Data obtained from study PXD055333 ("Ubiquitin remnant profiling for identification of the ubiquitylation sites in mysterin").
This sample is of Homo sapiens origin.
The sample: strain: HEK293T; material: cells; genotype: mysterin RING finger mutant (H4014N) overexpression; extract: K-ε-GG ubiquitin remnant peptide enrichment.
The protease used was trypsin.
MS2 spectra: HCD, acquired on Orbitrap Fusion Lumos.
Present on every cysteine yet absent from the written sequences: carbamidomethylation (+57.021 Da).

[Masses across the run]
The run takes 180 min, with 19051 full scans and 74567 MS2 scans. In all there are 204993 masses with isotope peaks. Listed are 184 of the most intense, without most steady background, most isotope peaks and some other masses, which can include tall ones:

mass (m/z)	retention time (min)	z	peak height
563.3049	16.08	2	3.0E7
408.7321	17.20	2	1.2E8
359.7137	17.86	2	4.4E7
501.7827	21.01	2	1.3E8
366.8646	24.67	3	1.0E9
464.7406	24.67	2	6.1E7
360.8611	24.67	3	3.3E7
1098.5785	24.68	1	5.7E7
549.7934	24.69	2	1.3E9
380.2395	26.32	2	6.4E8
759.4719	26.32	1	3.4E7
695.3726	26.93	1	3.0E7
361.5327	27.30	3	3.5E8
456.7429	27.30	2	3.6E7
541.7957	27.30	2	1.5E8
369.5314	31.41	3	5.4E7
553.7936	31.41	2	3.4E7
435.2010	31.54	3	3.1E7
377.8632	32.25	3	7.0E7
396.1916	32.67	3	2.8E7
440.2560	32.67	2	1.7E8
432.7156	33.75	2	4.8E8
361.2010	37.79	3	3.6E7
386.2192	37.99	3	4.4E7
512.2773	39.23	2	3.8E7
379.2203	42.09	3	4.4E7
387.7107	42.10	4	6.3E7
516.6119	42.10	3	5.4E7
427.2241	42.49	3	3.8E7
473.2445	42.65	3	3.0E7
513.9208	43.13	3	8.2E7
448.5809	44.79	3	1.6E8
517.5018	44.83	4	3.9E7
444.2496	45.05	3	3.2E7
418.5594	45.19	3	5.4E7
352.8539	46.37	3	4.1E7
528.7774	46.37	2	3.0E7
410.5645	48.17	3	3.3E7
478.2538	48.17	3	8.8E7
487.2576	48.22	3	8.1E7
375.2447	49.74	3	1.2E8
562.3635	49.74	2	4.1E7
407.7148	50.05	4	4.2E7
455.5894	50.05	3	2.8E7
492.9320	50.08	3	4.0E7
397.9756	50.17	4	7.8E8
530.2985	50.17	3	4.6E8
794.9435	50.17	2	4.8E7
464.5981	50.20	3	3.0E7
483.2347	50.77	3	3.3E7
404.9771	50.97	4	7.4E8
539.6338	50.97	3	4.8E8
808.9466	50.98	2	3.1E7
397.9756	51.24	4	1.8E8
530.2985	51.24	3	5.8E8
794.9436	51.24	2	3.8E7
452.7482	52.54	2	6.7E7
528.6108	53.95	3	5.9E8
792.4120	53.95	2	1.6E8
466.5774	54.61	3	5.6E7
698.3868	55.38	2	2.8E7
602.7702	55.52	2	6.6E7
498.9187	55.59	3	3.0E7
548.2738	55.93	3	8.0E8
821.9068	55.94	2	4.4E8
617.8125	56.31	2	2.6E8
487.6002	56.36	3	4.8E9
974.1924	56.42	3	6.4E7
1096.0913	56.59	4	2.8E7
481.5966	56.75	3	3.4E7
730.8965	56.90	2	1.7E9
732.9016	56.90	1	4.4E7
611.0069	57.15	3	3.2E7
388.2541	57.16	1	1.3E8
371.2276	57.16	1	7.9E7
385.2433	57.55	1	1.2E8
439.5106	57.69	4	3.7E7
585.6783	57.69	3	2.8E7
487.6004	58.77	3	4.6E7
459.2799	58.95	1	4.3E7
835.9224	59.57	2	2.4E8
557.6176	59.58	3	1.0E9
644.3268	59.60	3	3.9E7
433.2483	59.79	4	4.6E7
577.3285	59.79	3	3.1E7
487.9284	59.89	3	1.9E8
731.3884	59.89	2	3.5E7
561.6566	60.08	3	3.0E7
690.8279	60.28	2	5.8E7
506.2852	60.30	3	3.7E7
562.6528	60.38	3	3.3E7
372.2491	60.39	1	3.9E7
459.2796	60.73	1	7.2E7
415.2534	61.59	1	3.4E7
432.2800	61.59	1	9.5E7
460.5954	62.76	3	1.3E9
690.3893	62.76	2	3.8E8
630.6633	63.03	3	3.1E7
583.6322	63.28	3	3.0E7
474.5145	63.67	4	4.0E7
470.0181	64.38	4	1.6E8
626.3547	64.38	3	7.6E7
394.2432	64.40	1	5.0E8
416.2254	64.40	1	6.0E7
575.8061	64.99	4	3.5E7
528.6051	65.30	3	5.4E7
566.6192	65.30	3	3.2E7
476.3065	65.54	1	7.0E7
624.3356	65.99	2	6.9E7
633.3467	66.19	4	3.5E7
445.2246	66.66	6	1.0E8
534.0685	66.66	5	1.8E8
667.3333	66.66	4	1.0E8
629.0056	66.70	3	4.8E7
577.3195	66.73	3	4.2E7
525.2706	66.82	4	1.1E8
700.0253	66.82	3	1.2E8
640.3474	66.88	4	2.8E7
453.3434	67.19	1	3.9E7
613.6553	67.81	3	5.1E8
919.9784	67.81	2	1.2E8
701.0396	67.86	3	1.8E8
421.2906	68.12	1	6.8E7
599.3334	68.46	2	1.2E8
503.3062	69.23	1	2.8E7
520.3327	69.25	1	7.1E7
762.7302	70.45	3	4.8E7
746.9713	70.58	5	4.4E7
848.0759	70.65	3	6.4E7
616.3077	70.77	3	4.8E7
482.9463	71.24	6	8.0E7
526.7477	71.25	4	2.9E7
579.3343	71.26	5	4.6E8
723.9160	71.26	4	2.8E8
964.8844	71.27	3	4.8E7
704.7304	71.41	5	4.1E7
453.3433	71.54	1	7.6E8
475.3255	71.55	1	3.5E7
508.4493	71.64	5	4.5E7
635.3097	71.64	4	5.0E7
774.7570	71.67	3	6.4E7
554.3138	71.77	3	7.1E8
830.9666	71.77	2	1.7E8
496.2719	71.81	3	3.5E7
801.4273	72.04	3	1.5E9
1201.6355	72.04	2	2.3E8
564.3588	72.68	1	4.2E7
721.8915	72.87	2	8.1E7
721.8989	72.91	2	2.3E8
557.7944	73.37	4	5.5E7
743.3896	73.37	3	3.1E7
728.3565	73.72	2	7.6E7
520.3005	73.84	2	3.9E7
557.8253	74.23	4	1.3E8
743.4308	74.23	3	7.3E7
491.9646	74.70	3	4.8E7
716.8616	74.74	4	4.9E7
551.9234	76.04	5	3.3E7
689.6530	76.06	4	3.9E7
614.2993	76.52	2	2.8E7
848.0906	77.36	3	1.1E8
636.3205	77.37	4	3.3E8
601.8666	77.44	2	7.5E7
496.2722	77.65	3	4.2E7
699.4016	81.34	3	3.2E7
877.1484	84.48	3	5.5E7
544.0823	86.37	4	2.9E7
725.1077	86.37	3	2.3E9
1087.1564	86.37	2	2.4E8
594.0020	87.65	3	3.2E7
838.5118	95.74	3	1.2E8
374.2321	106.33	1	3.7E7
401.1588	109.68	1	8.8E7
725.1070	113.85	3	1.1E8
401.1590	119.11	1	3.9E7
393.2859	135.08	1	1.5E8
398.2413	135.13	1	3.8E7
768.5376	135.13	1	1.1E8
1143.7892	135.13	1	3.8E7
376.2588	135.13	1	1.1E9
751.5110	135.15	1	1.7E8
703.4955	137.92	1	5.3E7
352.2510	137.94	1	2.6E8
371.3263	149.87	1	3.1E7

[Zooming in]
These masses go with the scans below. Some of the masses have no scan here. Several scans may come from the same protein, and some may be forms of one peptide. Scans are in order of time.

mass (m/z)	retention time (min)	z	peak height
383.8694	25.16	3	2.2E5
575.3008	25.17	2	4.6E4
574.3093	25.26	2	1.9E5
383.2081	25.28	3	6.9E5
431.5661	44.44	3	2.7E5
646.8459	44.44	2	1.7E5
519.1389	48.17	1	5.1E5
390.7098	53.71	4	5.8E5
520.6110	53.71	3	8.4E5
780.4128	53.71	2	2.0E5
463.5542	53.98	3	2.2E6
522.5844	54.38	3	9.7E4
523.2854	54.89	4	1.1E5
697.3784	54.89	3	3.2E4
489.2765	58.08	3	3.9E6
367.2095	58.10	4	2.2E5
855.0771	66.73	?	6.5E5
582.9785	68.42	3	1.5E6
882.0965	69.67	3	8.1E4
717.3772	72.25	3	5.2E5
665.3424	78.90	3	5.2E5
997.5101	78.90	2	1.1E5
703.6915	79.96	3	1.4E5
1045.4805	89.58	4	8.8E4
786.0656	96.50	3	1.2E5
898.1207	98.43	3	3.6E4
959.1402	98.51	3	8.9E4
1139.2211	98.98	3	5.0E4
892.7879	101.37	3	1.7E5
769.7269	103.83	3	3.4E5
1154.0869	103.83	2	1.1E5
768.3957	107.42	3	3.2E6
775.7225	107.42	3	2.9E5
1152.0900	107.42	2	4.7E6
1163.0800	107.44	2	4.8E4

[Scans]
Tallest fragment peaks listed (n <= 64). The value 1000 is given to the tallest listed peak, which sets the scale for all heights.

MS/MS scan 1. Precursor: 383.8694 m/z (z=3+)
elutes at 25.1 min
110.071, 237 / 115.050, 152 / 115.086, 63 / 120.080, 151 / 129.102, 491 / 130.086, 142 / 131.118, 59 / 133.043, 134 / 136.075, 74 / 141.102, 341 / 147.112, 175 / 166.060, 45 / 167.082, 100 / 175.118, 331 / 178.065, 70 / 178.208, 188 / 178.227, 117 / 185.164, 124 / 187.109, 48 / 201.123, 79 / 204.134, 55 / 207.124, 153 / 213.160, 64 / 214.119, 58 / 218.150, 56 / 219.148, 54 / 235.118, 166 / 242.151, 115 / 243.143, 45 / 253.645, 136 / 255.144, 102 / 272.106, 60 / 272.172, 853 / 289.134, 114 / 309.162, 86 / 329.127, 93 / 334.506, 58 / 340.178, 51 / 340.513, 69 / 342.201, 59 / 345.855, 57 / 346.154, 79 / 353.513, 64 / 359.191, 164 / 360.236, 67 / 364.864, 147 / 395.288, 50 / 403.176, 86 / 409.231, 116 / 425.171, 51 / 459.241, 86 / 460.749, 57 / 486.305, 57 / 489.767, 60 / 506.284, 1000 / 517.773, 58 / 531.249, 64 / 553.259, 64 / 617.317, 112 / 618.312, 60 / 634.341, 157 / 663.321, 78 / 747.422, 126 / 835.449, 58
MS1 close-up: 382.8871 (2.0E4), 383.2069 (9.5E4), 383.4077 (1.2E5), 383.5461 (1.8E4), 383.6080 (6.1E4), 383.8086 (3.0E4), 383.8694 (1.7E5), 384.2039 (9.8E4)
Match: CK[+114.0429]IQPHPR (99%)
Ion assignments: [(110.071, "Imm-H"), (133.043, "a1"), (175.118, "y1"), (207.124, "internal-PH-28"), (235.118, "internal-PH"), (242.151, "internal-IQ"), (253.645, "y4^2"), (255.144, "y2-17"), (272.172, "y2"), (309.162, "y5-17^2"), (403.176, "b2"), (409.231, "y3"), (506.284, "y4"), (617.317, "y5-17"), (634.341, "y5"), (747.422, "y6")]

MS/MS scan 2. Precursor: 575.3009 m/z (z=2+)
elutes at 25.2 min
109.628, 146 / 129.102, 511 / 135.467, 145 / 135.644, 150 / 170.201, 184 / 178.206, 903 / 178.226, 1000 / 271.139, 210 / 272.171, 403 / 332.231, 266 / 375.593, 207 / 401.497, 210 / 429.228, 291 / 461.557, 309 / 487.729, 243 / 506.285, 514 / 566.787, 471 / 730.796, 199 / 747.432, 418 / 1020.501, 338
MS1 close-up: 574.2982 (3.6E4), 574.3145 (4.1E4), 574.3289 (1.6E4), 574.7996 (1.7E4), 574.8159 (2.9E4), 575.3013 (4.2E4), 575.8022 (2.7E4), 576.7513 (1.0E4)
Same neutral mass as scan 1, in a different charge state and at about the same time. Recurring here: scan 1's y2, y4 and y6.
Match: CK[+114.0429]IQPHPR (90%)
Ion assignments: [(272.171, "y2"), (506.285, "y4"), (566.787, "precursor-17^2"), (747.432, "y6")]

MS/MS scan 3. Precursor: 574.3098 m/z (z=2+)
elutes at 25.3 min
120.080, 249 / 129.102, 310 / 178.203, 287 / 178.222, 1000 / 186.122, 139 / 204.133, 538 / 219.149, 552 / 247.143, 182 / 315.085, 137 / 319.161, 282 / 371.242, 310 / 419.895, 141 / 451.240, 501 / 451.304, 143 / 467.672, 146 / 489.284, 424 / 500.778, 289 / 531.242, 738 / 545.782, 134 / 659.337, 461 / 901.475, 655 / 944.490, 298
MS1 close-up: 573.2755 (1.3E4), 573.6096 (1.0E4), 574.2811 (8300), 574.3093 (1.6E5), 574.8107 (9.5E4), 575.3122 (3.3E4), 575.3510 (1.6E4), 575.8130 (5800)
Match: FVK[+114.0429]KPDDGK (99%)
Ion assignments: [(120.080, "Imm-F"), (129.102, "y1-18"), (186.122, "y2-18"), (204.133, "y2"), (219.149, "a2"), (247.143, "b2"), (319.161, "y3"), (371.242, "internal-K[+114.0429]K"), (451.240, "y7^2"), (489.284, "b3"), (500.778, "y8^2"), (531.242, "y5"), (659.337, "y6"), (901.475, "y7"), (944.490, "b7")]

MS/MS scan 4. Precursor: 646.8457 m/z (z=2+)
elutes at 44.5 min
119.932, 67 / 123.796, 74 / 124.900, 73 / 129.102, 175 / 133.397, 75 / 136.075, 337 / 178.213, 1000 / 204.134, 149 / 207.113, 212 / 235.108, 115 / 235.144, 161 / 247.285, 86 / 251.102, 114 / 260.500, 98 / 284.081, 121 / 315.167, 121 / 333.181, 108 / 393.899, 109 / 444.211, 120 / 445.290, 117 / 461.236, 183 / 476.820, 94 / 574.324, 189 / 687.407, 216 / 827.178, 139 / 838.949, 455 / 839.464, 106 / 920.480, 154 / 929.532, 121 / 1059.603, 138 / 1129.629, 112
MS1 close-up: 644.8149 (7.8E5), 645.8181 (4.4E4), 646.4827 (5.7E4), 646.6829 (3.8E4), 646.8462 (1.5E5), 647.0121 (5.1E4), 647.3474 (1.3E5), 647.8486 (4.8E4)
Match: YAEK[+114.0429]LIQEGK (99%)
Ion assignments: [(129.102, "y1-18"), (136.075, "Imm-Y"), (204.134, "y2"), (207.113, "a2"), (235.108, "b2"), (315.167, "y3-18"), (333.181, "y3"), (444.211, "y4-17"), (461.236, "y4"), (574.324, "y5"), (687.407, "y6"), (929.532, "y7"), (1129.629, "y9")]

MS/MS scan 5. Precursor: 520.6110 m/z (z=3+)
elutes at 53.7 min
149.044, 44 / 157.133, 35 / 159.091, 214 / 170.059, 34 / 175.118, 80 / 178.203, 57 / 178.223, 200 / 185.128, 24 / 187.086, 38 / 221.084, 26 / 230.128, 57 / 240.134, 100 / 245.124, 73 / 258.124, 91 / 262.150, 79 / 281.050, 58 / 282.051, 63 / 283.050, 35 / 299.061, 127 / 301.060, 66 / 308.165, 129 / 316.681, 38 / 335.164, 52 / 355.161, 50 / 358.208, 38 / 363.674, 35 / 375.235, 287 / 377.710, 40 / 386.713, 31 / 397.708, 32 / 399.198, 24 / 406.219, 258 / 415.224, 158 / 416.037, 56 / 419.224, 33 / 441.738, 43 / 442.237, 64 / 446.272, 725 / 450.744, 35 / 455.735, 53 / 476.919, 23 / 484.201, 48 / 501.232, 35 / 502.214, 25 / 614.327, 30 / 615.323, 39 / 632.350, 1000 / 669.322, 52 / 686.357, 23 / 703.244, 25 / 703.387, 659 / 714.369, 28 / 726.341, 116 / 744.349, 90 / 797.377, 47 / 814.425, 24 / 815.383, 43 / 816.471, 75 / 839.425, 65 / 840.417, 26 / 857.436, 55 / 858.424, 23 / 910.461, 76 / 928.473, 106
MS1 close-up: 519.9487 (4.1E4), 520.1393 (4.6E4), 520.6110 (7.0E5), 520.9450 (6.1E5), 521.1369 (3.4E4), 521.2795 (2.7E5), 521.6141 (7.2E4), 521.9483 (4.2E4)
Match: EKDEK[+114.0429]IAWALSR (99%)
Ion assignments: [(157.133, "internal-IA-28"), (159.091, "Imm-W"), (175.118, "y1"), (185.128, "internal-IA"), (230.128, "internal-AW-28"), (240.134, "b2-18"), (245.124, "y2-17"), (258.124, "internal-AW"), (262.150, "y2"), (308.165, "y5-17^2"), (316.681, "y5^2"), (355.161, "b3-18"), (358.208, "y3-17"), (363.674, "b5-18^2"), (375.235, "y3"), (446.272, "y4"), (455.735, "b7-18^2"), (484.201, "b4-18"), (502.214, "b4"), (615.323, "y5-17"), (632.350, "y5"), (686.357, "y6-17"), (703.387, "y6"), (726.341, "b5-18"), (744.349, "b5"), (816.471, "y7"), (839.425, "b6-18"), (857.436, "b6"), (910.461, "b7-18"), (928.473, "b7")]

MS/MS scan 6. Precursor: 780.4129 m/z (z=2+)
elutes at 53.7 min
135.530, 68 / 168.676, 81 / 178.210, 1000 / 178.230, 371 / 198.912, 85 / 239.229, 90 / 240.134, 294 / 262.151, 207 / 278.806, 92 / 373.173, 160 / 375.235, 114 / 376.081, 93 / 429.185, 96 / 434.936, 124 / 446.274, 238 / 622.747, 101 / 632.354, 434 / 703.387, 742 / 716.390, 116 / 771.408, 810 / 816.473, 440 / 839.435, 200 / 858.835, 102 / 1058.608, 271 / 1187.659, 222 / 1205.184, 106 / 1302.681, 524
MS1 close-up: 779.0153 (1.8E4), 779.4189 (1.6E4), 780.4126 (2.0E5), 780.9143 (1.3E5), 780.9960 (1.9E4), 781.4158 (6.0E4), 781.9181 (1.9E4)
Same neutral mass as scan 5, in a different charge state and at about the same time. Shared peaks include that scan's y2, y3, y4, y5, y6 and y7.
Match: EKDEK[+114.0429]IAWALSR (99%)
Ion assignments: [(240.134, "b2-18"), (262.151, "y2"), (373.173, "b3"), (375.235, "y3"), (446.274, "y4"), (632.354, "y5"), (703.387, "y6"), (771.408, "precursor-18^2"), (816.473, "y7"), (839.435, "b6-18"), (1058.608, "y8"), (1187.659, "y9"), (1302.681, "y10")]

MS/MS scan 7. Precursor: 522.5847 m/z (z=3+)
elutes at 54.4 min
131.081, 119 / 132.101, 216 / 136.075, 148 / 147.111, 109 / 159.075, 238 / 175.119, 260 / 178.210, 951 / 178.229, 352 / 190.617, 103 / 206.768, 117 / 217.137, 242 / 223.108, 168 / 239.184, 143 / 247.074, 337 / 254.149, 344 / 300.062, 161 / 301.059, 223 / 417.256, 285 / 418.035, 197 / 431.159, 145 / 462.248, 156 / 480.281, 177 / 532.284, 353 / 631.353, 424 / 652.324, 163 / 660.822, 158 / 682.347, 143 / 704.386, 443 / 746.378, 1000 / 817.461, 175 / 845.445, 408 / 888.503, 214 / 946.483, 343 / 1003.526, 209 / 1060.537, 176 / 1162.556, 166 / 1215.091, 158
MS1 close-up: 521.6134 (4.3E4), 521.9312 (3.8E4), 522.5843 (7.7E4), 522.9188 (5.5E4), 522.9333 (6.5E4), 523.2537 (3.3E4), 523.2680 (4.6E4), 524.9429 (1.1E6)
Match: MDASTGDAIK[+114.0429]TWR (99%)
Ion assignments: [(175.119, "y1"), (247.074, "b2"), (462.248, "y3"), (704.386, "y4"), (817.461, "y5"), (888.503, "y6"), (1003.526, "y7"), (1060.537, "y8")]

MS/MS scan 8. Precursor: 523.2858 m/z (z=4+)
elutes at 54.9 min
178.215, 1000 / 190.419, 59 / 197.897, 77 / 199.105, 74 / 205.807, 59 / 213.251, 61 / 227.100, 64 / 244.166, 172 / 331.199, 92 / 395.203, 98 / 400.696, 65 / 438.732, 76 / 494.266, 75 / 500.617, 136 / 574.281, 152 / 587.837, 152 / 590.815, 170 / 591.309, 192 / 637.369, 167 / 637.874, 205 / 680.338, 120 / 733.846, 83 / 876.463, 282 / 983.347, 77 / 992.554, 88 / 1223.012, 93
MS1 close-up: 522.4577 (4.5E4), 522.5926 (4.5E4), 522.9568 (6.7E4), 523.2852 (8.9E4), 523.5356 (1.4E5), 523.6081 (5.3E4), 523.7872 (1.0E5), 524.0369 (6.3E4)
Match: HPK[+114.0429]NPEVGLKPVWYSPK (99%)
Ion assignments: [(244.166, "y2"), (331.199, "y3"), (400.696, "b6-17^2"), (438.732, "y7^2"), (494.266, "y4"), (500.617, "y13^3"), (574.281, "b4-17"), (587.837, "y10^2"), (591.309, "b4"), (637.369, "y11^2"), (637.874, "y11^2 iso1"), (680.338, "y5"), (876.463, "y7")]

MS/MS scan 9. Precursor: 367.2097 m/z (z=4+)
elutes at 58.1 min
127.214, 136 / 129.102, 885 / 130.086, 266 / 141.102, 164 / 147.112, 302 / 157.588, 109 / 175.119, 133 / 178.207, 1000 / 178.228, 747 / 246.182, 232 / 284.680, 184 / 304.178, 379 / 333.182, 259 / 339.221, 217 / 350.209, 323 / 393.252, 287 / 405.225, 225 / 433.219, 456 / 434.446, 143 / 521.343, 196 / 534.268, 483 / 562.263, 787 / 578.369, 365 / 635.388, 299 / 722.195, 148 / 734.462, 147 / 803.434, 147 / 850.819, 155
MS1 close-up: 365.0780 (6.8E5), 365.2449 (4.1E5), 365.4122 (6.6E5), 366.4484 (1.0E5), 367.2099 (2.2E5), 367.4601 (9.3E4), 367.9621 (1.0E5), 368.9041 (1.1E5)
Match: RFEELGVK[+114.0429]FVK (99%)
Ion assignments: [(129.102, "y1-18"), (130.086, "y1-17"), (147.112, "y1"), (246.182, "y2"), (304.178, "b2"), (393.252, "y3"), (405.225, "a3"), (433.219, "b3"), (534.268, "a4"), (562.263, "b4"), (635.388, "y4"), (734.462, "y5")]

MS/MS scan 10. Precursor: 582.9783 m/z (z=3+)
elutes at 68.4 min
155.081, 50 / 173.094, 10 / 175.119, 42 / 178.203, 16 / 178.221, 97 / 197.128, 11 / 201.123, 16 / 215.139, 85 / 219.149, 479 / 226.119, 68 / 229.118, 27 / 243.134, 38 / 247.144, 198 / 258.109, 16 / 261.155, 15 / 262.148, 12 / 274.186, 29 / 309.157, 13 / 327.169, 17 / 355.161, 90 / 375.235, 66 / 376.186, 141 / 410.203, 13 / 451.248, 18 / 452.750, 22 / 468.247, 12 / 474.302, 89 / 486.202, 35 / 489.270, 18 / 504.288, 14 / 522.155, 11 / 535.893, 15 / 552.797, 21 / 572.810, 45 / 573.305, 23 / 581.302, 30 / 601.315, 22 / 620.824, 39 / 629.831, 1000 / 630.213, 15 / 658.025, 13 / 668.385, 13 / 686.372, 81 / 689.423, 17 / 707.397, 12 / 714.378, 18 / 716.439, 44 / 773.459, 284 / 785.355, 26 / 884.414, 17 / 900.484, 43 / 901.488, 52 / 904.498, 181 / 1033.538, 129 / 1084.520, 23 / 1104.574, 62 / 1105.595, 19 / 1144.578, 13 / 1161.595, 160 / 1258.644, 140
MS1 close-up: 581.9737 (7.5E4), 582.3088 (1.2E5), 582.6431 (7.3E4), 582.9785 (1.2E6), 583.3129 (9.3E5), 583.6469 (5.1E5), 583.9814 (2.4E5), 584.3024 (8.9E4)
Match: FVELPGAEMGK[+114.0429]VTVR (99%)
Ion assignments: [(155.081, "internal-PG"), (175.119, "y1"), (201.123, "internal-VT"), (215.139, "internal-EL-28"), (219.149, "a2"), (226.119, "internal-PGA"), (229.118, "internal-VE"), (243.134, "internal-EL"), (247.144, "b2"), (258.109, "internal-GAE"), (274.186, "y2"), (355.161, "internal-PGAE"), (375.235, "y3"), (376.186, "b3"), (452.750, "y7^2"), (474.302, "y4"), (486.202, "internal-PGAEM"), (489.270, "b4"), (552.797, "y9^2"), (581.302, "y10^2"), (620.824, "y11-18^2"), (629.831, "y11^2"), (686.372, "y12^2"), (714.378, "b7"), (716.439, "y5"), (773.459, "y6"), (904.498, "y7"), (1033.538, "y8"), (1104.574, "y9"), (1144.578, "y10-17"), (1161.595, "y10"), (1258.644, "y11")]

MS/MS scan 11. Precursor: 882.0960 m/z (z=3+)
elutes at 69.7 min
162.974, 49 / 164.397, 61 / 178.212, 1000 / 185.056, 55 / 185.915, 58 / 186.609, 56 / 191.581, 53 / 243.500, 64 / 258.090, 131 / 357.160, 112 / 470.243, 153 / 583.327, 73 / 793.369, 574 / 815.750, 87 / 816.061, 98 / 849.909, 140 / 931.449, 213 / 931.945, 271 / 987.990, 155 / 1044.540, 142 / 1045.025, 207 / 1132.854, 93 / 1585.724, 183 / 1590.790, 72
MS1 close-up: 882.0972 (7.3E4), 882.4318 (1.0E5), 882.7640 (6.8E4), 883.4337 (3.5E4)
Match: EAPCVLIYIPDGHTKEMPTSGSK[+114.0429] (50%); EAPCVLIYIPDGHTK[+114.0429]EMPTSGSK (10%)
Ion assignments, taking the likeliest candidate: [(357.160, "internal-PCV"), (470.243, "internal-PCVL"), (583.327, "internal-PCVLI"), (793.369, "y14^2"), (849.909, "y15^2"), (931.449, "y16^2"), (931.945, "y16^2 iso1"), (987.990, "y17^2"), (1044.540, "y18^2"), (1585.724, "y14")]

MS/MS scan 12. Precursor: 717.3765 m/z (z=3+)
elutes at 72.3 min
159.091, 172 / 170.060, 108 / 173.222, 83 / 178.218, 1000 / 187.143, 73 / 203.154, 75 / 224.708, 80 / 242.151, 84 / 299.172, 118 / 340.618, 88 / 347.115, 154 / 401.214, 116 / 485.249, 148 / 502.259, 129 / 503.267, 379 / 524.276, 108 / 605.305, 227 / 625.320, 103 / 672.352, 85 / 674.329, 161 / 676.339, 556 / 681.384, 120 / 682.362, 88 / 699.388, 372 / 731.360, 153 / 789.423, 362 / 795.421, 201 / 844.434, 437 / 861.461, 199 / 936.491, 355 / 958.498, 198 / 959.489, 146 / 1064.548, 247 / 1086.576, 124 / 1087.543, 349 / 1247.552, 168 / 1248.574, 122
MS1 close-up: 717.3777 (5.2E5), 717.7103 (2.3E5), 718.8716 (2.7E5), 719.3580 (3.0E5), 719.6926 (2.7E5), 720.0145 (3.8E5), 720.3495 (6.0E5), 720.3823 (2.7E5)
Match: RGMTVEGLK[+114.0429]QFIAAQGSSR (90%)
Ion assignments: [(605.305, "y6"), (672.352, "b11-18^2"), (674.329, "b6"), (676.339, "y7"), (731.360, "b7"), (789.423, "y8"), (844.434, "b8"), (936.491, "y9"), (1064.548, "y10"), (1086.576, "b9")]

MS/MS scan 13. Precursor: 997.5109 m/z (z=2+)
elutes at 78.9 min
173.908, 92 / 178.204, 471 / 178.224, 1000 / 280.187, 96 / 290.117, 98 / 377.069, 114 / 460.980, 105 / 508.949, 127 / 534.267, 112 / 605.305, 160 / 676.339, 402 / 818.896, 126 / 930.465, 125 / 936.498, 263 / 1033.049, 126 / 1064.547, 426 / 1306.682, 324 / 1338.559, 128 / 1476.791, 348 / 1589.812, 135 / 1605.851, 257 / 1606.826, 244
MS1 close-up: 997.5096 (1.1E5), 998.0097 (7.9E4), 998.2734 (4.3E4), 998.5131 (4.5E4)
Relative to scan 12, the neutral mass is about 156.10 Da lighter. Shared peaks include that scan's y6, y7, y9 and y10. Shifted by that mass: scan 12's b9 to 930.465 (b8 here).
Match: GMTVEGLK[+114.0429]QFIAAQGSSR (99%)
Ion assignments: [(290.117, "b3"), (534.267, "y5"), (605.305, "y6"), (676.339, "y7"), (930.465, "b8"), (936.498, "y9"), (1064.547, "y10"), (1306.682, "y11"), (1476.791, "y13"), (1605.851, "y14")]

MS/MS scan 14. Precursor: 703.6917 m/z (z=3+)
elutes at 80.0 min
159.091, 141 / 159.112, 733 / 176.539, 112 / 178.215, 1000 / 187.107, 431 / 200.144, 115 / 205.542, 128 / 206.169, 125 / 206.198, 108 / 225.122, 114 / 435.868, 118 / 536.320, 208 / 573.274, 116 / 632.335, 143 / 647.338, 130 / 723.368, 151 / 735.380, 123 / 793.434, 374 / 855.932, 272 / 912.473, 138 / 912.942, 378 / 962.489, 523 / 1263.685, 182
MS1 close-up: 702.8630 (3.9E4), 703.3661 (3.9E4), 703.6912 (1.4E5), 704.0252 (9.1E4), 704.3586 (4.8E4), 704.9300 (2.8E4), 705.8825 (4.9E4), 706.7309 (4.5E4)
Match: SVVNMEWDK[+114.0429]IWAFNKK (90%)
Ion assignments: [(159.091, "Imm-W"), (159.112, "a2"), (187.107, "b2"), (536.320, "y4"), (632.335, "y9^2"), (793.434, "y6"), (1263.685, "y9")]

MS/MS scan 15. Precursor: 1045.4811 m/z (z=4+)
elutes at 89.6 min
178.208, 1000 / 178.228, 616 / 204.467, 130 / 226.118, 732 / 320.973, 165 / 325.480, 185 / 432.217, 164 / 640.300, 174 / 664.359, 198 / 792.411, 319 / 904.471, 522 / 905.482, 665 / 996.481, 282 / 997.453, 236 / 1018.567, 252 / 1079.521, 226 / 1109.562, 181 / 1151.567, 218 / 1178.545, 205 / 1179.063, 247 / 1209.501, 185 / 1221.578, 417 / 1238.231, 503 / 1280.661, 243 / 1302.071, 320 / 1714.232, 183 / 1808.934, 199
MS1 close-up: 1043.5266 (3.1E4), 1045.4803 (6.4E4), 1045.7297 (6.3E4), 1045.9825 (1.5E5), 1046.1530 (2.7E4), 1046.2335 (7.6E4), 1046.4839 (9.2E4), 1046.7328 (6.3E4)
Match: [+42.0106]-AEPQPPSGGLTDEAALSCCSDADPSTK[+114.0429]DFLLQQTM[+15.9949]LR (60%)
Ion assignments: [(904.471, "y14^2"), (905.482, "y7"), (1018.567, "y8"), (1178.545, "y19^2"), (1280.661, "y10"), (1302.071, "y21^2")]

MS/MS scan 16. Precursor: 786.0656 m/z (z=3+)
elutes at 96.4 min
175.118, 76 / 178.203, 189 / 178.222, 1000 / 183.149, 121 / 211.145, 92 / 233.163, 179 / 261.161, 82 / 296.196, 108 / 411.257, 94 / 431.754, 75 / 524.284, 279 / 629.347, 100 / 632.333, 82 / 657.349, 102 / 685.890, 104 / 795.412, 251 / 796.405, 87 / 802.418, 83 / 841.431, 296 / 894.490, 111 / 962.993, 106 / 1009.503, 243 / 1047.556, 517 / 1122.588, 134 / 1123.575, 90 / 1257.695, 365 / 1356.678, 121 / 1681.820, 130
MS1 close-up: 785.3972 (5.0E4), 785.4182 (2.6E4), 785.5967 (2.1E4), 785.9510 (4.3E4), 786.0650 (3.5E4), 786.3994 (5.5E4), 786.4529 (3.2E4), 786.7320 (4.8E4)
Match: FLDGELPLDSFIDVYQSK[+114.0429]R (90%)
Ion assignments: [(175.118, "y1"), (233.163, "a2"), (261.161, "b2"), (795.412, "y5"), (841.431, "y13^2"), (894.490, "y6"), (1009.503, "y7"), (1122.588, "y8"), (1356.678, "y10")]

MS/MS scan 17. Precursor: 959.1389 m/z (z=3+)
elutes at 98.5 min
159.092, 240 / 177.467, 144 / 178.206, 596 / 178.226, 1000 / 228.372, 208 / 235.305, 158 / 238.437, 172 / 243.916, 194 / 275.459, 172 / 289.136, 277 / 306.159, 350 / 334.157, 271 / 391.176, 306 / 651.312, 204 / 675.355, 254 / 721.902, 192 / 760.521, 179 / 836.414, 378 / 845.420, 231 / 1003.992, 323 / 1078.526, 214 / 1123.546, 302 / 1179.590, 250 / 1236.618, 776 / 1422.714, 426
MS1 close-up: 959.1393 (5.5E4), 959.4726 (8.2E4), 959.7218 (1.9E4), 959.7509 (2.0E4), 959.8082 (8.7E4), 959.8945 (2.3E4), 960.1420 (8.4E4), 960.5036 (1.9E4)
Match: WFGFLEAQQAFQSVGTK[+114.0429]WDVSTTK (90%)
Ion assignments: [(159.092, "Imm-W"), (306.159, "a2"), (334.157, "b2"), (391.176, "b3"), (836.414, "y7"), (1003.992, "y17-18^2"), (1179.590, "y9"), (1236.618, "y10"), (1422.714, "y12")]

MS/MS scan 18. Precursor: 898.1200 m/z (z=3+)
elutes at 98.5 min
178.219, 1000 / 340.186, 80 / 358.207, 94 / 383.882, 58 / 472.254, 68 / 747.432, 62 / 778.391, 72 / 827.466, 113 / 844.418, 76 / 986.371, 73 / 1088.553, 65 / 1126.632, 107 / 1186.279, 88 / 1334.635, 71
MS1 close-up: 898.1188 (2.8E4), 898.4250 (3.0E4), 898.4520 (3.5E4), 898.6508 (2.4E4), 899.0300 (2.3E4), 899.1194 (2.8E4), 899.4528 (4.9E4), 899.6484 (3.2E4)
Match: M[+15.9949]K[+114.0429]GLAFIQDPDGYWIEILNPNK (60%)
Ion assignments: [(358.207, "y3"), (472.254, "y4"), (778.391, "b6"), (827.466, "y7"), (1126.632, "y9")]

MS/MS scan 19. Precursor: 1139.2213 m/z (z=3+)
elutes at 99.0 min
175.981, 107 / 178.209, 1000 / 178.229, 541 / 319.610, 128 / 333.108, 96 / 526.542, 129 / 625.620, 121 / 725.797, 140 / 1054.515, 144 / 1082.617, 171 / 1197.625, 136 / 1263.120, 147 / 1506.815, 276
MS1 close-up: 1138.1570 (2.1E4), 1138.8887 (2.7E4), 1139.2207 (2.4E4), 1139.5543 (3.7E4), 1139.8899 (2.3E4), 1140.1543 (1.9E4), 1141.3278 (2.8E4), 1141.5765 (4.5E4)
Match: TGNK[+114.0429]YNVYPTYDFACPIVDSIEGVTHALR at M+1 (60%)
Ion assignments: [(1054.515, "b8"), (1082.617, "y10"), (1197.625, "y11"), (1506.815, "y14")]

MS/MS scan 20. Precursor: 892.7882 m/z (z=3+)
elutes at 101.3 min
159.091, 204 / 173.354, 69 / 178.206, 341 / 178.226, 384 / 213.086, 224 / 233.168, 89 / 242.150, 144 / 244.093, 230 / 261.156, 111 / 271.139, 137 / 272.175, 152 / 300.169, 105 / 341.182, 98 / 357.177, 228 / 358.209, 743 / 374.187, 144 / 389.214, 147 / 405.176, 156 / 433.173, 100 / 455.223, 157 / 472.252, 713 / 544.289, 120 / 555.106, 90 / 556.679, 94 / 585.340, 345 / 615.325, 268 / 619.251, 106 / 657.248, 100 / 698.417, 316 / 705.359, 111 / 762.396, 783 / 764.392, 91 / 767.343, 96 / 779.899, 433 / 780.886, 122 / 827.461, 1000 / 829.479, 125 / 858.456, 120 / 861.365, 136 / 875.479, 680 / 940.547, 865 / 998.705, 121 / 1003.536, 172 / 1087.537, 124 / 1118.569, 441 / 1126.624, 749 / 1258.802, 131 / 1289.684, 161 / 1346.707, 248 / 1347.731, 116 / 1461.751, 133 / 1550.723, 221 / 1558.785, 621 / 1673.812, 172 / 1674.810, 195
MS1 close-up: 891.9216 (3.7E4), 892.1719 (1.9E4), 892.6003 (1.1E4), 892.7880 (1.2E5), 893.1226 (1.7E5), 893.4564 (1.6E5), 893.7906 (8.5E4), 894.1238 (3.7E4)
Match: MK[+114.0429]GLAFIQDPDGYWIEILNPNK (99%)
Ion assignments: [(159.091, "Imm-W"), (213.086, "internal-DP"), (242.150, "internal-IQ"), (244.093, "internal-QD"), (261.156, "y2"), (272.175, "internal-WI-28"), (300.169, "internal-WI"), (341.182, "y3-17"), (357.177, "internal-IQD"), (358.209, "y3"), (374.187, "b2"), (433.173, "internal-PDGY"), (455.223, "y4-17"), (472.252, "y4"), (544.289, "b4"), (585.340, "y5"), (615.325, "b5"), (619.251, "internal-PDGYW"), (698.417, "y6"), (762.396, "b6"), (779.899, "y13^2"), (827.461, "y7"), (858.456, "b7-17"), (875.479, "b7"), (940.547, "y8"), (1003.536, "b8"), (1118.569, "b9"), (1126.624, "y9"), (1289.684, "y10"), (1346.707, "y11"), (1461.751, "y12"), (1550.723, "b13"), (1558.785, "y13"), (1673.812, "y14"), (1674.810, "y14 iso1")]

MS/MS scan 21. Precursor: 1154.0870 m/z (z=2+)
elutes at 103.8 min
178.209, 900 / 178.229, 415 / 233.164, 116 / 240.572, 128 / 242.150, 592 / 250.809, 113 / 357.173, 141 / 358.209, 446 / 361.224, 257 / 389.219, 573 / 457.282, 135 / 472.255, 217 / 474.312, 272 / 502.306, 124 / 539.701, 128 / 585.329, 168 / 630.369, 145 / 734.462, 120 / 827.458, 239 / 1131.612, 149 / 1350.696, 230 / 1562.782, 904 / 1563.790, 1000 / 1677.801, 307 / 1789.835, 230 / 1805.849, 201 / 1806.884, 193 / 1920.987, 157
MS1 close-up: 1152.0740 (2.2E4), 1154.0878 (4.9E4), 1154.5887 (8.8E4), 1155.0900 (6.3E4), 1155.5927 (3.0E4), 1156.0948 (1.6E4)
Against scan 20, the neutral mass is about 369.18 Da lighter. Recurring here: that scan's y3, y4, y5 and y7.
Match: GLAFIQDPDGYW[+3.9949]IEILNPNK (85%)
Ion assignments: [(242.150, "b3"), (358.209, "y3"), (361.224, "a4"), (389.219, "b4"), (472.255, "y4"), (502.306, "b5"), (585.329, "y5"), (630.369, "b6"), (827.458, "y7"), (1350.696, "y11"), (1562.782, "y13"), (1563.790, "y13 iso1"), (1677.801, "y14"), (1805.849, "y15")]

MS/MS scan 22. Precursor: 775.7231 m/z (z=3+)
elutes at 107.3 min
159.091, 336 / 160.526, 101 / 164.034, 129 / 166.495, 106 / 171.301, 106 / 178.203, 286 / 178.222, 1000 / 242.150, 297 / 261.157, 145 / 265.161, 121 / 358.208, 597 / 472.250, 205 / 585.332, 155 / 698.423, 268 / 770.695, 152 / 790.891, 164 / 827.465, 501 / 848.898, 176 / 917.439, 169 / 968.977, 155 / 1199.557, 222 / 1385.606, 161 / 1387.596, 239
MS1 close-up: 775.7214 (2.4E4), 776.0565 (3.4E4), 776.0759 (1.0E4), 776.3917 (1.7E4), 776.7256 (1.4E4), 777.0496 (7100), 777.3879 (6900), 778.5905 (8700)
Compared with scan 21, this peptide measures about 17.99 Da heavier. Shared peaks include scan 21's b3, y3, y4, y5 and y7.
Match: GLAFIQDPDGYWIEILNPNK + a sodium ion in place of a proton (+21.982 Da) (site open) (90%)
Ion assignments: [(159.091, "Imm-W"), (242.150, "b3"), (261.157, "y2"), (358.208, "y3"), (472.250, "y4"), (585.332, "y5"), (698.423, "y6"), (790.891, "y13^2"), (827.465, "y7"), (968.977, "y16^2"), (1199.557, "b11"), (1385.606, "b12")]

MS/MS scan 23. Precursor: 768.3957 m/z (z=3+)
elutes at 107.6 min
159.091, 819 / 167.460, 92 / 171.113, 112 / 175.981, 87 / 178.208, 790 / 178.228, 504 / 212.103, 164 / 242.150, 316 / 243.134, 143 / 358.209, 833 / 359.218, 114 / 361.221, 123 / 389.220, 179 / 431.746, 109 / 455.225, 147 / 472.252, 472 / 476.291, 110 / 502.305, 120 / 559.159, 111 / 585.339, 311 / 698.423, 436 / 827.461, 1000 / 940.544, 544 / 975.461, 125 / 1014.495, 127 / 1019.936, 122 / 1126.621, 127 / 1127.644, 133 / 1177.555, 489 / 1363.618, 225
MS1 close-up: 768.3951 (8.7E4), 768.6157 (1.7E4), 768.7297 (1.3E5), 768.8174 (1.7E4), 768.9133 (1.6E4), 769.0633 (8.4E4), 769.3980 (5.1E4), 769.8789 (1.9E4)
Relative to scan 21, this peptide measures about 3.99 Da lighter. Recurring here: scan 21's b3, b4, b5, y3, y4, y5 and y7.
Match: GLAFIQDPDGYWIEILNPNK (99%)
Ion assignments: [(159.091, "Imm-W"), (171.113, "b2"), (212.103, "internal-NP"), (242.150, "b3"), (243.134, "internal-IE"), (358.209, "y3"), (361.221, "a4"), (389.220, "b4"), (455.225, "y4-17"), (472.252, "y4"), (502.305, "b5"), (585.339, "y5"), (698.423, "y6"), (827.461, "y7"), (940.544, "y8"), (1014.495, "b10"), (1126.621, "y9"), (1177.555, "b11"), (1363.618, "b12")]

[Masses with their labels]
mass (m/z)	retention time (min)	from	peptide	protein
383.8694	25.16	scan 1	CK[+114.0429]IQPHPR	EPRS1
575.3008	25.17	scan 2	CK[+114.0429]IQPHPR	EPRS1
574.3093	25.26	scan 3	FVK[+114.0429]KPDDGK	GLO1
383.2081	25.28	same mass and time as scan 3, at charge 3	FVK[+114.0429]KPDDGK	GLO1
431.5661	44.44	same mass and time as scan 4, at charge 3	YAEK[+114.0429]LIQEGK	EPRS1
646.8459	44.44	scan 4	YAEK[+114.0429]LIQEGK	EPRS1
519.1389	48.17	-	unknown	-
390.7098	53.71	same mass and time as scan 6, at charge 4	EKDEK[+114.0429]IAWALSR	GLO1
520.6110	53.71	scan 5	EKDEK[+114.0429]IAWALSR	GLO1
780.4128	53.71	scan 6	EKDEK[+114.0429]IAWALSR	GLO1
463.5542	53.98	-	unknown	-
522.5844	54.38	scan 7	MDASTGDAIK[+114.0429]TWR	FERMT2
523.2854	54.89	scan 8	HPK[+114.0429]NPEVGLKPVWYSPK	EPRS1
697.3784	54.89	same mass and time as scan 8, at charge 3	HPK[+114.0429]NPEVGLKPVWYSPK	EPRS1
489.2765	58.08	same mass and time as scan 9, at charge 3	RFEELGVK[+114.0429]FVK	GLO1
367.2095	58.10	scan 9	RFEELGVK[+114.0429]FVK	GLO1
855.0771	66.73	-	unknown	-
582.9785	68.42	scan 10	FVELPGAEMGK[+114.0429]VTVR	EPRS1
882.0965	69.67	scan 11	EAPCVLIYIPDGHTKEMPTSGSK[+114.0429] (only a guess)	EPRS1, if the peptide is right
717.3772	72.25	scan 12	RGMTVEGLK[+114.0429]QFIAAQGSSR	EPRS1
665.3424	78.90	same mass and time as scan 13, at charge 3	GMTVEGLK[+114.0429]QFIAAQGSSR	EPRS1
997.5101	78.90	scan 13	GMTVEGLK[+114.0429]QFIAAQGSSR	EPRS1
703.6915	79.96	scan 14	SVVNMEWDK[+114.0429]IWAFNKK	EPRS1
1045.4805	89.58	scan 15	[+42.0106]-AEPQPPSGGLTDEAALSCCSDADPSTK[+114.0429]DFLLQQTM[+15.9949]LR (uncertain)	GLO1, if the peptide is right
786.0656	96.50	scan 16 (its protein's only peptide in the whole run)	FLDGELPLDSFIDVYQSK[+114.0429]R	VPS37B (rests on one peptide)
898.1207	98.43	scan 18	M[+15.9949]K[+114.0429]GLAFIQDPDGYWIEILNPNK (uncertain)	GLO1, if the peptide is right
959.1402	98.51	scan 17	WFGFLEAQQAFQSVGTK[+114.0429]WDVSTTK	EPRS1
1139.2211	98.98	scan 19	TGNK[+114.0429]YNVYPTYDFACPIVDSIEGVTHALR at M+1 (uncertain)	EPRS1, if the peptide is right
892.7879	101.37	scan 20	MK[+114.0429]GLAFIQDPDGYWIEILNPNK	GLO1
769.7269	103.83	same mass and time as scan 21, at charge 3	GLAFIQDPDGYW[+3.9949]IEILNPNK	GLO1
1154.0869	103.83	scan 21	GLAFIQDPDGYW[+3.9949]IEILNPNK	GLO1
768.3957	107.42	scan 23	GLAFIQDPDGYWIEILNPNK	GLO1
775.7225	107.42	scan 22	GLAFIQDPDGYWIEILNPNK and a sodium ion in place of a proton (+21.982 Da), position not fixed by the fragments	GLO1
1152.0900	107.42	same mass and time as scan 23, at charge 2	GLAFIQDPDGYWIEILNPNK	GLO1
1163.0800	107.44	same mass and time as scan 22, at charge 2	GLAFIQDPDGYWIEILNPNK plus a sodium ion in place of a proton (+21.982 Da), site not determined	GLO1

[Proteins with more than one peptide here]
- Scans 1, 2, 4, 8, 10, 12, 13, 14 and 17: 8 peptides of Bifunctional glutamate/proline--tRNA ligase (EPRS1, P07814). These scans cover residues 150-173, 187-201, 279-288, 359-366, 464-498 and 533-549 of its 1512 residues. Scans 11 and 19 may belong here too.
- Scans 3, 5, 6, 9, 20, 21, 22 and 23: 5 peptides of Lactoylglutathione lyase (GLO1, Q04760). These scans cover residues 84-95 and 141-179 of its 184 residues. Scans 15 and 18 may belong here too.